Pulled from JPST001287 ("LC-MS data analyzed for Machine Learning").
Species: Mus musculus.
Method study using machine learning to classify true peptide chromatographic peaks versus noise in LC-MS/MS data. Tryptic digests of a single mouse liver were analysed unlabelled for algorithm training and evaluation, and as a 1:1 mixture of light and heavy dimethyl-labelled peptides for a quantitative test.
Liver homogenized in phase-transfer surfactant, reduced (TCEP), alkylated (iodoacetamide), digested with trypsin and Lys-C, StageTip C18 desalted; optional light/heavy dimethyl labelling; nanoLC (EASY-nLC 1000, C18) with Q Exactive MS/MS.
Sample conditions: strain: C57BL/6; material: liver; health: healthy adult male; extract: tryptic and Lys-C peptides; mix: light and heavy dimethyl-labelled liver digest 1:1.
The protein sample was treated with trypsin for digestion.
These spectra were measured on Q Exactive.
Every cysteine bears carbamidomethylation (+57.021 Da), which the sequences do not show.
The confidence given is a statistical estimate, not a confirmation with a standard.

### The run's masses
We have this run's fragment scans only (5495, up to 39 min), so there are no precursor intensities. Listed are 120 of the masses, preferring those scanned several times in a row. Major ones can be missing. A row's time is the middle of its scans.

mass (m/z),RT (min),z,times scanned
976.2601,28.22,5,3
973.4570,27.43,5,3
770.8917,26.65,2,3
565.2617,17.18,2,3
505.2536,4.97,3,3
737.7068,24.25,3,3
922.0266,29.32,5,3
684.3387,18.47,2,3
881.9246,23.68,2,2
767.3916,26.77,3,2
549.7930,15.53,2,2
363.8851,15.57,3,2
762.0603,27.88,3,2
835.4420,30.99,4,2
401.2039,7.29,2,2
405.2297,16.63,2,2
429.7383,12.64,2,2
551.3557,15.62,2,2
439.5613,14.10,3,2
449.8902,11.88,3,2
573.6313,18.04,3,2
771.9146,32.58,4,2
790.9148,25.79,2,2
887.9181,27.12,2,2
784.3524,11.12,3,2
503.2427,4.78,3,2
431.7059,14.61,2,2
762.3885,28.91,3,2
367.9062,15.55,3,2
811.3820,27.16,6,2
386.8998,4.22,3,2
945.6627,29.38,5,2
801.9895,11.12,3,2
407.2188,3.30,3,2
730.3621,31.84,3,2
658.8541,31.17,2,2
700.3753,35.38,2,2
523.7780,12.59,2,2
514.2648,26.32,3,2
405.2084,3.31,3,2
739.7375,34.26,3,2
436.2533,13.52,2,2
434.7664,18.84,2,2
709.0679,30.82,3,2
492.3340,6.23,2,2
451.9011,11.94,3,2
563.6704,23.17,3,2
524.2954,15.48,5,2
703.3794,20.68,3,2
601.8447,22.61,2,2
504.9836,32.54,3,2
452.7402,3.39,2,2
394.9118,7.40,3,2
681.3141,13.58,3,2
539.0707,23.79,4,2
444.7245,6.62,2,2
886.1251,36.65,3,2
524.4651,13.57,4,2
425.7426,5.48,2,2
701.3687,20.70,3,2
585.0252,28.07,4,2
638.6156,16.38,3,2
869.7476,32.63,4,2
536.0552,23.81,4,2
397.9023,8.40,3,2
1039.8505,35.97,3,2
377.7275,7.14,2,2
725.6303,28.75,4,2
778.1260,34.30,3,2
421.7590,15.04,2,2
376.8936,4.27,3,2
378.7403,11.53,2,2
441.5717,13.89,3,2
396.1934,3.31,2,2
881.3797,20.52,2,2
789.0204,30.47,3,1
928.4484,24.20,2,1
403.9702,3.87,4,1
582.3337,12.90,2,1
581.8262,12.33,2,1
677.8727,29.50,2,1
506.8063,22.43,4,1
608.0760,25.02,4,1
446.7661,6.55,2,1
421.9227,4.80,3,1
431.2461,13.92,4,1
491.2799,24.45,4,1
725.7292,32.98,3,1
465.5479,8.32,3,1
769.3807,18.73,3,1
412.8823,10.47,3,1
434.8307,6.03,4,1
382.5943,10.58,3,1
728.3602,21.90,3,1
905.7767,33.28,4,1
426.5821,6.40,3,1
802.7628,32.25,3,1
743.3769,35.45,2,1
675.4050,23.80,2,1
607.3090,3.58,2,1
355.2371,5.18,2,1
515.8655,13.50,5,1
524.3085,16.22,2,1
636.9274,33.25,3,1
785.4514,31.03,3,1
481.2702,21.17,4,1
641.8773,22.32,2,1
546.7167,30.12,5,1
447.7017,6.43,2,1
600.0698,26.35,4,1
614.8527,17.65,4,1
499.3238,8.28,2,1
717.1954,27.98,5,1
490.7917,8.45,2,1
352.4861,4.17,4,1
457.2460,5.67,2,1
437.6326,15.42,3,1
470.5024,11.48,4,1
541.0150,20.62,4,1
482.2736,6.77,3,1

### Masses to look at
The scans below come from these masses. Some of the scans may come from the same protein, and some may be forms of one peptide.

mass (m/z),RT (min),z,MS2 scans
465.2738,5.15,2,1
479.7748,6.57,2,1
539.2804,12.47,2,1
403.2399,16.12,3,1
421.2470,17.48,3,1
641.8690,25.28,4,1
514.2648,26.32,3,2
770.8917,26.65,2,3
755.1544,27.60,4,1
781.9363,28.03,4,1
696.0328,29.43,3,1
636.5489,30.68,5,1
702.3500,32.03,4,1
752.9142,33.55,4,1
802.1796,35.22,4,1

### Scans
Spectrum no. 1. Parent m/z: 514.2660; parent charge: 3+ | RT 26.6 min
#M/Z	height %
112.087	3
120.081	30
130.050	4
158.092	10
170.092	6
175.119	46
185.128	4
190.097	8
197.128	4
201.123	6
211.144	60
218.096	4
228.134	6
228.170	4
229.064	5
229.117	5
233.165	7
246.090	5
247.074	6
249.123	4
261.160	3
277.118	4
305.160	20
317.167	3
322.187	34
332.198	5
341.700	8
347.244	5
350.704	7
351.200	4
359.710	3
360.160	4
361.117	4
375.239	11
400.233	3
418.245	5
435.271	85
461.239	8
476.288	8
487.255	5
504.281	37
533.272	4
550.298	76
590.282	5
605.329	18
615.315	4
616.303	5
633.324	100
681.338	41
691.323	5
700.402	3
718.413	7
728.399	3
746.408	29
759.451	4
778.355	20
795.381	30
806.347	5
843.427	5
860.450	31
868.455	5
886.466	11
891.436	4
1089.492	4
Candidate peptides:
1. AK(me2)FEELNMDLFR, probability 90%
Protein: Endoplasmic reticulum chaperone BiP (Hspa5, P20029)
Identified fragments: y1 175.119 | y2 322.187 | y3 435.271 | y4 550.298 | y5 681.338 | y6 795.381 | b2 228.170 | b3 375.239 | b4 504.281 | b5 633.324 | b5(2+) 317.167 | b6 746.408 | b7 860.450 | y1-17 158.092 | y2-17 305.160 | y3-17 418.245 | y4-17 533.272 | y6-17 778.355 | y7-17 891.436 | b2-17 211.144 | b4-17 487.255 | b5-18 615.315 | b5-17 616.303 | b6-18 728.399 | b7-17 843.427 | b9-17 1089.492 | a3 347.244 | a4 476.288 | a5 605.329 | a6 718.413 | internal-DL-28 201.123 | internal-NM-28 218.096 | internal-LN 228.134 | internal-DL 229.117 | internal-LF-28 233.165 | internal-NM 246.090 | internal-MD 247.074 | internal-FE-28 249.123 | internal-LF 261.160 | internal-FE 277.118 | internal-MDL 360.160 | internal-NMD 361.117 | immonium R-17 112.087 | immonium F 120.081

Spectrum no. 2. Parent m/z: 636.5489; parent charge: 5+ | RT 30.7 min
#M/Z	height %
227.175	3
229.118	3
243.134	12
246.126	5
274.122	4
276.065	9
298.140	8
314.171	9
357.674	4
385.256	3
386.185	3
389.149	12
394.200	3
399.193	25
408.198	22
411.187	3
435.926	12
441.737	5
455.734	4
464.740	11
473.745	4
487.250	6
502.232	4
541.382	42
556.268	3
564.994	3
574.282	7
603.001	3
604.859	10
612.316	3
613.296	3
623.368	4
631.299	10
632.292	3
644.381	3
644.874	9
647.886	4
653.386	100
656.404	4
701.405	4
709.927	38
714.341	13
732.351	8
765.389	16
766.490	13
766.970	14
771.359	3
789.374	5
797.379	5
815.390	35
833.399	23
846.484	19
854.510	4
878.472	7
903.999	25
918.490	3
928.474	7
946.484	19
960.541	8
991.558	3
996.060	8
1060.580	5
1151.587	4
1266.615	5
Candidate peptides:
1. K(me2)DGSASGTTLLEALDCILPPTRPTDK(me2)PLR, probability 80%
Protein: Elongation factor 1-alpha 1 (Eef1a1, P10126), if the peptide is right
Identified fragments: y3 385.256 | y4 541.382 | y5 656.404 | y7 854.510 | y10(2+) 604.859 | y11(2+) 653.386 | y11(3+) 435.926 | y12(2+) 709.927 | y14(2+) 846.484 | y15(2+) 903.999 | y15(3+) 603.001 | y16(2+) 960.541 | y17(2+) 996.060 | y18(2+) 1060.580 | b5 487.250 | b6 574.282 | b7 631.299 | b8 732.351 | b9 833.399 | b10 946.484 | b10(2+) 473.745 | y11-18(2+) 644.381 | y11-17(2+) 644.874 | b6-18 556.268 | b7-18 613.296 | b8-18 714.341 | b8-18(2+) 357.674 | b9-18 815.390 | b9-18(2+) 408.198 | b10-18 928.474 | b10-18(2+) 464.740 | a10 918.490 | internal-LL 227.175 | internal-LD 229.118 | internal-LE 243.134 | internal-CI-28 246.126 | internal-CI 274.122 | internal-DC 276.065 | internal-LEA 314.171 | internal-LDC 389.149 | internal-LDCI 502.232

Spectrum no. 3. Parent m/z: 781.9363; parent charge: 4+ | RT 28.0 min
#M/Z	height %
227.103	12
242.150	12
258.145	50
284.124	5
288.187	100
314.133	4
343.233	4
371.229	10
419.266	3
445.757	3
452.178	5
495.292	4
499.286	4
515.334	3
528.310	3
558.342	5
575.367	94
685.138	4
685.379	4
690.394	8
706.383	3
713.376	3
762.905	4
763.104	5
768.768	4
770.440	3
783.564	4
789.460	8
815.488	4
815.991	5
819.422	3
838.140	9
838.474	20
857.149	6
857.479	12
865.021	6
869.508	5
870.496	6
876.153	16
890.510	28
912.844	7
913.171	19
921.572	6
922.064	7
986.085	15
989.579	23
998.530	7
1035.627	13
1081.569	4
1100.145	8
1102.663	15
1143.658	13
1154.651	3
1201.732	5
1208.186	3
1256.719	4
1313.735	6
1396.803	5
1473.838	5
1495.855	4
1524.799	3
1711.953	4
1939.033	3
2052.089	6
Candidate peptides:
1. TGVLQGGPESEVEIVK(me2)GSQVLVTVDPK(me2)FR, probability 90%
Protein: Pyruvate kinase PKLR (Pklr, P53657)
Identified fragments: y4 575.367 | y4(2+) 288.187 | y5 690.394 | y6 789.460 | y7 890.510 | y7(2+) 445.757 | y8 989.579 | y8(2+) 495.292 | y9 1102.663 | y10 1201.732 | y13 1473.838 | y14(2+) 815.488 | y15(2+) 865.021 | y16(2+) 921.572 | y17(2+) 986.085 | y18(2+) 1035.627 | y19(2+) 1100.145 | y20(2+) 1143.658 | y21(2+) 1208.186 | y22(3+) 838.140 | y23(3+) 857.149 | y24(2+) 1313.735 | y24(3+) 876.153 | b3 258.145 | b4 371.229 | b5 499.286 | y4-17 558.342 | a4 343.233 | internal-PE 227.103 | internal-LQ 242.150 | internal-GPE 284.124 | internal-PES 314.133 | y14(2+) M+1 815.991 | y22(3+) M+1 838.474 | y23(3+) M+1 857.479

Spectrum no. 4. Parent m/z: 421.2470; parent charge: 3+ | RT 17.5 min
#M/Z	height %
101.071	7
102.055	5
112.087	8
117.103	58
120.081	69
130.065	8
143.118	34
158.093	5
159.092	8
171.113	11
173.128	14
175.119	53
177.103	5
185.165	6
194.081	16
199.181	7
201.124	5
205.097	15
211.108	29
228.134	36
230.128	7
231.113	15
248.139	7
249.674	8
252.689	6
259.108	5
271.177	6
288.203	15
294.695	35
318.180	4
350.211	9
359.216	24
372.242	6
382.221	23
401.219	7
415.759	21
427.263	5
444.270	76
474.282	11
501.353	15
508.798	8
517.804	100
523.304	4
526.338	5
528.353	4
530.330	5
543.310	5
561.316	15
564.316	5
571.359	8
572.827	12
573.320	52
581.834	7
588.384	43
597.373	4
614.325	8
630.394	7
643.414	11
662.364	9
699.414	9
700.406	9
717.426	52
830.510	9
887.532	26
Candidate peptides:
1. VQFGIESGK(me2)LR, probability 90%
Protein: Pyruvate kinase PKLR (Pklr, P53657)
Identified fragments: y1 175.119 | y2 288.203 | y4 501.353 | y5 588.384 | y5(2+) 294.695 | y6 717.426 | y6(2+) 359.216 | y7 830.510 | y7(2+) 415.759 | y8 887.532 | y8(2+) 444.270 | y9(2+) 517.804 | y10(2+) 581.834 | b2 228.134 | y1-17 158.093 | y2-17 271.177 | y5-17 571.359 | y6-18 699.414 | y6-17 700.406 | y6-18(2+) 350.211 | y9-18(2+) 508.798 | y10-18(2+) 572.827 | y10-17(2+) 573.320 | b2-17 211.108 | internal-GI-28 143.118 | internal-GI 171.113 | internal-FG-28 177.103 | internal-FG 205.097 | internal-FGI 318.180 | immonium Q 101.071 | immonium E 102.055 | immonium R-17 112.087 | immonium F 120.081

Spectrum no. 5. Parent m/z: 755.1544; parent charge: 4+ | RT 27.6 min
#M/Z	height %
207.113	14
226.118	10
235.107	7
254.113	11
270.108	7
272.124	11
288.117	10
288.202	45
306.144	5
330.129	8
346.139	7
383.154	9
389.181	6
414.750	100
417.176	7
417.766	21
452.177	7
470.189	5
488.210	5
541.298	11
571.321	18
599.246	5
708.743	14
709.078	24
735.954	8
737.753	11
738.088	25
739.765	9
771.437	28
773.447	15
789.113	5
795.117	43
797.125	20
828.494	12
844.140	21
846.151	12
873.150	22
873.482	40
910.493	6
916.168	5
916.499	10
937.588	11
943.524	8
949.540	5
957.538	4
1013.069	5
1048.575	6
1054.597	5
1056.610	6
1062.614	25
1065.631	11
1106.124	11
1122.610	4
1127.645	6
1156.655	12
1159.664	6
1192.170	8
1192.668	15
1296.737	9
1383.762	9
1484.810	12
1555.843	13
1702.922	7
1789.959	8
Candidate peptides:
1. EAAESFATSPLSYRPVAIALDTK(me2)GPEIR, probability 90%
Protein: Pyruvate kinase PKLR (Pklr, P53657)
Identified fragments: y2 288.202 | y5 571.321 | y7 828.494 | y7(2+) 414.750 | y8 943.524 | y9 1056.610 | y10 1127.645 | y17(2+) 957.538 | y19(2+) 1062.614 | y19(3+) 708.743 | y20(2+) 1106.124 | y20(3+) 737.753 | y21(2+) 1156.655 | y21(3+) 771.437 | y22(2+) 1192.170 | y22(3+) 795.117 | y23(3+) 844.140 | y24(3+) 873.150 | y25(3+) 916.168 | b3 272.124 | b3-18 254.113 | b4-18 383.154 | b5-18 470.189 | internal-SF-28 207.113 | internal-SF 235.107 | internal-AES-18 270.108 | internal-AES 288.117 | internal-SFA 306.144 | y19(3+) M+1 709.078 | y20(3+) M+1 738.088 | y24(3+) M+1 873.482 | y25(3+) M+1 916.499 | y22(2+) M+1 1192.668

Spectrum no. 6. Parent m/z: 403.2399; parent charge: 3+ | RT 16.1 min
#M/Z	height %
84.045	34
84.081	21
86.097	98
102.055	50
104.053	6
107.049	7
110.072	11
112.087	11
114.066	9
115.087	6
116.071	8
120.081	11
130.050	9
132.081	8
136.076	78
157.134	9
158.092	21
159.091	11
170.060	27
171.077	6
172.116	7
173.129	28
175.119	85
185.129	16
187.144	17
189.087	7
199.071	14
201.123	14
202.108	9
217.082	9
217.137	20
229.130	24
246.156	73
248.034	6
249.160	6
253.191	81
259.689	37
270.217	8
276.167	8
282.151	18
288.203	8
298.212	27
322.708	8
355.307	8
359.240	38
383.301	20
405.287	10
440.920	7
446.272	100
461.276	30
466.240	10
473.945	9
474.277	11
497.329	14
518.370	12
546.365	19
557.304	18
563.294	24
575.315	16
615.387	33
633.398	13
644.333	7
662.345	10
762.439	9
Candidate peptides:
1. IK(me2)LYSESLAR, probability 90%
Protein: Rab GDP dissociation inhibitor beta (Gdi2, Q61598) (or a close relative)
Identified fragments: y1 175.119 | y2 246.156 | y3 359.240 | y4 446.272 | y5 575.315 | y6 662.345 | b2 270.217 | b3 383.301 | b4 546.365 | b5 633.398 | b6 762.439 | y1-17 158.092 | y2-17 229.130 | y5-18 557.304 | y6-18 644.333 | b2-17 253.191 | b5-18 615.387 | a3 355.307 | a4 518.370 | internal-LA-28 157.134 | internal-SL-28 173.129 | internal-LA 185.129 | internal-SE-28 189.087 | internal-SE-18 199.071 | internal-SL 201.123 | internal-SE 217.082 | immonium E-18 84.045 | immonium L/I 86.097 | immonium E 102.055 | immonium R-17 112.087 | immonium Y 136.076

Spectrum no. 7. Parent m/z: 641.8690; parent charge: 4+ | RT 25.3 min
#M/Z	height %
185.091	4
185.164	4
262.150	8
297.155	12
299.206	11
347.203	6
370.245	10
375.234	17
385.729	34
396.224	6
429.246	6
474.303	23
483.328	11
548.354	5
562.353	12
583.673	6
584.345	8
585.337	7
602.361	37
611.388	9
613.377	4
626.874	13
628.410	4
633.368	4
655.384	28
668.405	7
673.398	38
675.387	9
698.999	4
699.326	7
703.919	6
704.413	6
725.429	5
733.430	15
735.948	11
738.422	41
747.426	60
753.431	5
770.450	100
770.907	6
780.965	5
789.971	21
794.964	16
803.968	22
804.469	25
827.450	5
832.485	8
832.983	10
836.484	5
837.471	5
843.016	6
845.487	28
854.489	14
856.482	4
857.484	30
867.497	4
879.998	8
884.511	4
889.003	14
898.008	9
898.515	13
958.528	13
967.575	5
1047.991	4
Candidate peptides:
1. AAK(me2)AIQGWLK(me2)EGPSLTSPAQVLSR, probability 85%
Protein: Triokinase/FMN cyclase (Tkfc, Q8VC30)
Identified fragments: y2 262.150 | y3 375.234 | y4 474.303 | y5 602.361 | y6 673.398 | y7 770.450 | y7(2+) 385.729 | y8 857.484 | y8(2+) 429.246 | y9 958.528 | b3 299.206 | b4 370.245 | b5 483.328 | b6 611.388 | b7 668.405 | b8 854.489 | b9 967.575 | b10(2+) 562.353 | b11(2+) 626.874 | b12(2+) 655.384 | b14(2+) 747.426 | b15(2+) 803.968 | b17(2+) 898.008 | y5-18 584.345 | y5-17 585.337 | y7-17 753.431 | b8-18 836.484 | b14-18(2+) 738.422 | b15-18(2+) 794.964 | b16-18(2+) 845.487 | b17-18(2+) 889.003 | internal-PS 185.091 | internal-PAQ 297.155 | internal-PAQV 396.224 | b15(2+) M+1 804.469 | b17(2+) M+1 898.515

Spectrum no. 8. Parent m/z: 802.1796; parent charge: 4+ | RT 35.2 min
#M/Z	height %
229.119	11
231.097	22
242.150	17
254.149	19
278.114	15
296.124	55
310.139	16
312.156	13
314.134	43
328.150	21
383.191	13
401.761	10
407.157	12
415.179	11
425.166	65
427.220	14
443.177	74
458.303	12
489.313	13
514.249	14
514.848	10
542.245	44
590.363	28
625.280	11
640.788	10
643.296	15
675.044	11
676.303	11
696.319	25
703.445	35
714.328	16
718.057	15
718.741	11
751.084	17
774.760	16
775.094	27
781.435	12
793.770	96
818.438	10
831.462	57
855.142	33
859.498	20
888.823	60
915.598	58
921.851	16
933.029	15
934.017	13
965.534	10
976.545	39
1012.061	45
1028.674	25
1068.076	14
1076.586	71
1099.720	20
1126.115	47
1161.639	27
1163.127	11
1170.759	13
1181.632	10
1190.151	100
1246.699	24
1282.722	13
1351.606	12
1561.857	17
Candidate peptides:
1. DPTEVTAIGAVEASFK(me2)CCAAAIIVLTK(me2)TGR, probability 90%
Protein: Pyruvate kinase PKLR (Pklr, P53657)
Identified fragments: y4 489.313 | y5 590.363 | y6 703.445 | y7(2+) 401.761 | y8 915.598 | y8(2+) 458.303 | y9 1028.674 | y9(2+) 514.848 | y10 1099.720 | y11 1170.759 | y14 1561.857 | y14(2+) 781.435 | y15(2+) 859.498 | y16(2+) 933.029 | y17(2+) 976.545 | y18(2+) 1012.061 | y18(3+) 675.044 | y19(2+) 1076.586 | y19(3+) 718.057 | y20(2+) 1126.115 | y20(3+) 751.084 | y21(2+) 1161.639 | y21(3+) 774.760 | y22(2+) 1190.151 | y22(3+) 793.770 | y23(2+) 1246.699 | y23(3+) 831.462 | y24(3+) 855.142 | y25(3+) 888.823 | y26(3+) 921.851 | b3 314.134 | b4 443.177 | b5 542.245 | b6 643.296 | b7 714.328 | y19-17(2+) 1068.076 | y22-17(2+) 1181.632 | b3-18 296.124 | b4-18 425.166 | b6-18 625.280 | b7-18 696.319 | a4 415.179 | a5 514.249 | internal-EV 229.119 | internal-TE 231.097 | internal-AIG 242.150 | internal-PTE-18 310.139 | internal-PTE 328.150 | internal-PTEV 427.220 | y21(3+) M+1 775.094

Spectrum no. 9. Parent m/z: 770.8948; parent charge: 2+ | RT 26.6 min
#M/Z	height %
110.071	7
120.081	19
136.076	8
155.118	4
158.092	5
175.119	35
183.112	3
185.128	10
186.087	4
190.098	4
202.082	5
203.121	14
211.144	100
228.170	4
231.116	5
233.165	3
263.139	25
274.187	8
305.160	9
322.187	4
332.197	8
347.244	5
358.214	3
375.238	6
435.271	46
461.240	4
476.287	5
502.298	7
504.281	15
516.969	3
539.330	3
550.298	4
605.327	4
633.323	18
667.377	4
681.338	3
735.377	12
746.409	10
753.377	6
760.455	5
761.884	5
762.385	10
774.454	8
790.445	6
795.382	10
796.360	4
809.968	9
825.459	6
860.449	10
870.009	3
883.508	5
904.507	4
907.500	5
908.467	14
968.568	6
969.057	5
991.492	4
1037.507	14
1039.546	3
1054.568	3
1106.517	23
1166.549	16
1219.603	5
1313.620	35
The same neutral mass as scan 1, in a different charge state and at about the same time. Recurring here: that scan's b6, b7, y1, y2, y3, y4, y5 and y6.
Candidate peptides:
1. AK(me2)FEELNMDLFR, probability 90%
Protein: Endoplasmic reticulum chaperone BiP (Hspa5, P20029)
Identified fragments: y1 175.119 | y2 322.187 | y3 435.271 | y4 550.298 | y5 681.338 | y6 795.382 | y7 908.467 | y8 1037.507 | y9 1166.549 | y10 1313.620 | y11(2+) 735.377 | b2 228.170 | b3 375.238 | b4 504.281 | b5 633.323 | b6 746.409 | b7 860.449 | b8 991.492 | b9 1106.517 | b10 1219.603 | y1-17 158.092 | y2-17 305.160 | b2-17 211.144 | b3-17 358.214 | a3 347.244 | a4 476.287 | a5 605.327 | precursor-18(2+) 761.884 | precursor-17(2+) 762.385 | immonium F 120.081

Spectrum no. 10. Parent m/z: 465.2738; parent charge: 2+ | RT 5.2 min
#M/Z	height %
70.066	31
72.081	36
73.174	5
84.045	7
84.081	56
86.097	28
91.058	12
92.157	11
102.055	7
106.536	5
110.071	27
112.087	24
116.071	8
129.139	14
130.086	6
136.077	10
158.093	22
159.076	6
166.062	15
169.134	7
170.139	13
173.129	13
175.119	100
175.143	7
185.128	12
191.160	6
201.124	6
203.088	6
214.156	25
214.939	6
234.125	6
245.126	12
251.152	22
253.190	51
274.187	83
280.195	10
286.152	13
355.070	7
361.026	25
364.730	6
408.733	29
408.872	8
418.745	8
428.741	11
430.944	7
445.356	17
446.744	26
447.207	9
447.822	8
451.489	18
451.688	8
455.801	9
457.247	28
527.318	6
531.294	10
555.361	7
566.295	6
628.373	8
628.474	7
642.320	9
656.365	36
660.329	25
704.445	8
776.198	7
Candidate peptides:
1. LK(me2)EQEVR, probability 90%
Protein: NADH dehydrogenase [ubiquinone] 1 beta subcomplex subunit 5, mitochondrial (Ndufb5, Q9CQH3)
Identified fragments: y1 175.119 | y2 274.187 | y4 531.294 | y5 660.329 | y6(2+) 408.733 | b4 527.318 | b5 656.365 | y1-17 158.093 | y5-18 642.320 | b2-17 253.190 | immonium V 72.081 | immonium E-18 84.045 | immonium L/I 86.097 | immonium E 102.055 | immonium R-17 112.087

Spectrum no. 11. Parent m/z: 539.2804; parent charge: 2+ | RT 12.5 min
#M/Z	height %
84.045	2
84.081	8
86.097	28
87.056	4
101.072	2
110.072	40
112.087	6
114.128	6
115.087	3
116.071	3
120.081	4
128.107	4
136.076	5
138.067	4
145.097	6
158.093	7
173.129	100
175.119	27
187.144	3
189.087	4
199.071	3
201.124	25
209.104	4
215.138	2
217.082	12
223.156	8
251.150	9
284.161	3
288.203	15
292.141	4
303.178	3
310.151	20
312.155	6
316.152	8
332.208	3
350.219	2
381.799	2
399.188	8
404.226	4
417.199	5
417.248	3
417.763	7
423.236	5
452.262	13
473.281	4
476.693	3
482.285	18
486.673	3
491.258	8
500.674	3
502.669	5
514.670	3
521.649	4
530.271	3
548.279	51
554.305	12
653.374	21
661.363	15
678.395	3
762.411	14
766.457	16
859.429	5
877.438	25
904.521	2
Candidate peptides:
1. SIDTLGSASAR, probability 99%
Protein: Acyl-CoA dehydrogenase family member 11 (Acad11, Q80XL6)
Identified fragments: y1 175.119 | y4 404.226 | y5 491.258 | y6 548.279 | y7 661.363 | y8 762.411 | y9 877.438 | b2 201.124 | b3 316.152 | b4 417.199 | y1-17 158.093 | y9-18 859.429 | b4-18 399.188 | a2 173.129 | precursor-18(2+) 530.271 | internal-TL-28 187.144 | internal-DT-28 189.087 | internal-DT-18 199.071 | internal-TL 215.138 | internal-DT 217.082 | immonium L/I 86.097 | immonium R-17 112.087

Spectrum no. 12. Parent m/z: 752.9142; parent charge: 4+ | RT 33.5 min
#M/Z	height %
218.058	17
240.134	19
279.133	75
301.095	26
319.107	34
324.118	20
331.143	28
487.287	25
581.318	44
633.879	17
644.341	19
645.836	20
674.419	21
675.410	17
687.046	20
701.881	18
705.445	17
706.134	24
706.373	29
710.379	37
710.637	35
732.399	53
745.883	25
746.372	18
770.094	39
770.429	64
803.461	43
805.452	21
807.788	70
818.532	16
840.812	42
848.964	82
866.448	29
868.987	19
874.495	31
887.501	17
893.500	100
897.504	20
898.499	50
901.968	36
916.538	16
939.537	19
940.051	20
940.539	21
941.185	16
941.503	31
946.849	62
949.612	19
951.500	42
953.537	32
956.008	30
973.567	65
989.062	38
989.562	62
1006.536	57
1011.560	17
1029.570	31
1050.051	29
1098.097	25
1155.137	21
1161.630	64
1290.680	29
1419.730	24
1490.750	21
Candidate peptides:
1. GLCGTVLIHK(me2)VAGALAEEGMGLEEITK(me2)R, probability 85%
Protein: Triokinase/FMN cyclase (Tkfc, Q8VC30)
Identified fragments: y5 674.419 | y6 803.461 | y7 916.538 | y8 973.567 | y8(2+) 487.287 | y10 1161.630 | y10(2+) 581.318 | y11 1290.680 | y11(2+) 645.836 | y13 1490.750 | y13(2+) 745.883 | y16(2+) 866.448 | y17(2+) 901.968 | y19(2+) 1029.570 | y20(2+) 1098.097 | y20(3+) 732.399 | y21(3+) 770.094 | y22(3+) 807.788 | y23(3+) 840.812 | y24(3+) 874.495 | y25(3+) 893.500 | y26(3+) 946.849 | b3 331.143 | b9 951.500 | internal-CG 218.058 | internal-CGT-18 301.095 | internal-CGT 319.107 | y21(3+) M+1 770.429

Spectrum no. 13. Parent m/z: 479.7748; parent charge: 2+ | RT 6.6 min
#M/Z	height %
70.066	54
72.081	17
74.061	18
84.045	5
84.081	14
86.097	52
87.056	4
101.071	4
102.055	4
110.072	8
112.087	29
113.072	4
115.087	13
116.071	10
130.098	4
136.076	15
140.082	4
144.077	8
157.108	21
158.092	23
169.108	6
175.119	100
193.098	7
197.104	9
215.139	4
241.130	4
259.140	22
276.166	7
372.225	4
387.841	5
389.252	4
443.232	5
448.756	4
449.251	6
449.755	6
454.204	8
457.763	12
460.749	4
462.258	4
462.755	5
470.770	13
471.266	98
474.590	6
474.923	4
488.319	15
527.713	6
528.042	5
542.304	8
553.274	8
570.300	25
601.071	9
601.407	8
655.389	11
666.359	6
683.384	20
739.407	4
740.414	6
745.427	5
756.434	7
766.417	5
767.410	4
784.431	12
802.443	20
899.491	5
Candidate peptides:
1. RGQEVLTR, probability 99%
Protein: Acyl-CoA dehydrogenase family member 11 (Acad11, Q80XL6)
Identified fragments: y1 175.119 | y2 276.166 | y3 389.252 | y4 488.319 | y6 745.427 | y7 802.443 | b5 570.300 | b6 683.384 | b7 784.431 | y1-18 157.108 | y1-17 158.092 | y2-17 259.140 | y3-17 372.225 | b2-17 197.104 | b4-17 454.204 | b5-17 553.274 | b6-17 666.359 | b7-18 766.417 | b7-17 767.410 | a5 542.304 | a6 655.389 | a7 756.434 | precursor-18(2+) 470.770 | precursor-17(2+) 471.266 | internal-LT 215.139 | immonium V 72.081 | immonium T 74.061 | immonium E-18 84.045 | immonium L/I 86.097 | immonium Q 101.071 | immonium E 102.055 | immonium R-17 112.087

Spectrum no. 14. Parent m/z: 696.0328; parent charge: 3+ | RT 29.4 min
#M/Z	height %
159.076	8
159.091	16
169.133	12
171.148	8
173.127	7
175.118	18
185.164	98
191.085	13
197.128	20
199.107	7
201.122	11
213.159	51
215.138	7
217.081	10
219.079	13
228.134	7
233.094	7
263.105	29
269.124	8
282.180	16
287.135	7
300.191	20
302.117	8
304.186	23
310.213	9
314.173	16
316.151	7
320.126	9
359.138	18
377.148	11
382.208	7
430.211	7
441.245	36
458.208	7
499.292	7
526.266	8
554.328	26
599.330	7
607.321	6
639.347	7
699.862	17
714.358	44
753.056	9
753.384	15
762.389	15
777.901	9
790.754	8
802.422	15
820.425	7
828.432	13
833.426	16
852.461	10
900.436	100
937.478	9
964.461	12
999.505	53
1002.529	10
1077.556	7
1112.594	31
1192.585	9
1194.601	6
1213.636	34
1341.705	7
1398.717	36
Candidate peptides:
1. VLSMTGVGQTLVWCLHK(me2)E, probability 90%
Protein: GTP cyclohydrolase 1 feedback regulatory protein (Gchfr, P99025)
Identified fragments: y2 304.186 | y3 441.245 | y4 554.328 | y5 714.358 | y6 900.436 | y7 999.505 | y8 1112.594 | y9 1213.636 | y9(2+) 607.321 | y10 1341.705 | y11 1398.717 | y11(2+) 699.862 | y13(2+) 777.901 | y14(2+) 828.432 | b2 213.159 | b3 300.191 | b3-18 282.180 | a2 185.164 | internal-TG 159.076 | internal-LS-28 173.127 | internal-SM-28 191.085 | internal-TL-18 197.128 | internal-LS 201.122 | internal-TL 215.138 | internal-SM 219.079 | internal-MT 233.094 | internal-GQT-18 269.124 | internal-GQT 287.135 | internal-SMT-18 302.117 | internal-SMT 320.126 | internal-SMTG 377.148 | immonium W 159.091

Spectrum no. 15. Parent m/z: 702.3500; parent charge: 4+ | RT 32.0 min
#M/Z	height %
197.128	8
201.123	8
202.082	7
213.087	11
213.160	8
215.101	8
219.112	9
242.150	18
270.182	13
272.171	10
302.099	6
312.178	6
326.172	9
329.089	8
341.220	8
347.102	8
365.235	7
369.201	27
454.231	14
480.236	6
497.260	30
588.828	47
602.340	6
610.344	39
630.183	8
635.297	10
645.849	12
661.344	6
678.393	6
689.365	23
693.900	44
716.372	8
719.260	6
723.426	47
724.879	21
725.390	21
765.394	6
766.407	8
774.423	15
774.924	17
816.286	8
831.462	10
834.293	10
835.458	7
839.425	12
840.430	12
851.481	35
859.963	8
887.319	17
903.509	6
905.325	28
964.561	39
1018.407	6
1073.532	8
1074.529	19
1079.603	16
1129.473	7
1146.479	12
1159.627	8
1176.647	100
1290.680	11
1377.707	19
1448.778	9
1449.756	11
Candidate peptides:
1. SVEGCADDALAGLVASNPDLQLLQGHR, probability 99%
Protein: Triokinase/FMN cyclase (Tkfc, Q8VC30)
Identified fragments: y2 312.178 | y3 369.201 | y4 497.260 | y5 610.344 | y6 723.426 | y7 851.481 | y8 964.561 | y9 1079.603 | y10 1176.647 | y10(2+) 588.828 | y11 1290.680 | y11(2+) 645.849 | y12 1377.707 | y12(2+) 689.365 | y13 1448.778 | y13(2+) 724.879 | y14(2+) 774.423 | b7 719.260 | b8 834.293 | b9 905.325 | b10 1018.407 | b12 1146.479 | y4-17 480.236 | y10-17 1159.627 | y13-17(2+) 716.372 | b8-18 816.286 | b9-18 887.319 | internal-SN 202.082 | internal-PD 213.087 | internal-LV 213.160 | internal-LQ 242.150 | internal-GLV 270.182 | internal-ADD 302.099 | internal-PDL 326.172 | internal-EGC-18 329.089 | internal-AGLV 341.220 | internal-EGC 347.102 | internal-PDLQ 454.231 | y14(2+) M+1 774.924

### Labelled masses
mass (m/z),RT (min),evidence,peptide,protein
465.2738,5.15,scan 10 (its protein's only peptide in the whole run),LK(me2)EQEVR,Ndufb5 (rests on one peptide)
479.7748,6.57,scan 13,RGQEVLTR,Acad11
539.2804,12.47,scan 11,SIDTLGSASAR,Acad11
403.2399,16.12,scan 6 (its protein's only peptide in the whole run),IK(me2)LYSESLAR,Gdi2 (or a close relative) (rests on one peptide)
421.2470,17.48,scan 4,VQFGIESGK(me2)LR,Pklr
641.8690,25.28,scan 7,AAK(me2)AIQGWLK(me2)EGPSLTSPAQVLSR,Tkfc
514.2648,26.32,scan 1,AK(me2)FEELNMDLFR,Hspa5
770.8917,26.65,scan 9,AK(me2)FEELNMDLFR,Hspa5
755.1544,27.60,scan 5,EAAESFATSPLSYRPVAIALDTK(me2)GPEIR,Pklr
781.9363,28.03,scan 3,TGVLQGGPESEVEIVK(me2)GSQVLVTVDPK(me2)FR,Pklr
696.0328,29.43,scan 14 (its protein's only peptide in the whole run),VLSMTGVGQTLVWCLHK(me2)E,Gchfr (rests on one peptide)
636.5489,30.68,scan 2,K(me2)DGSASGTTLLEALDCILPPTRPTDK(me2)PLR (uncertain),"Eef1a1, if the peptide is right"
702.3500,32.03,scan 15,SVEGCADDALAGLVASNPDLQLLQGHR,Tkfc
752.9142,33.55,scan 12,GLCGTVLIHK(me2)VAGALAEEGMGLEEITK(me2)R,Tkfc
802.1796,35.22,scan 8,DPTEVTAIGAVEASFK(me2)CCAAAIIVLTK(me2)TGR,Pklr

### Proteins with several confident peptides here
- Scans 3, 4, 5 and 8: 4 peptides of Pyruvate kinase PKLR (Pklr, P53657). These scans cover residues 136-192, 450-479 and 533-543 of its 574 residues.
- Scans 7, 12 and 15: 3 peptides of Triokinase/FMN cyclase (Tkfc, Q8VC30). These scans cover residues 9-35, 153-180 and 411-434 of its 578 residues.
- Scans 11 and 13: 2 peptides of Acyl-CoA dehydrogenase family member 11 (Acad11, Q80XL6). These scans cover residues 377-384 and 693-703 of its 779 residues.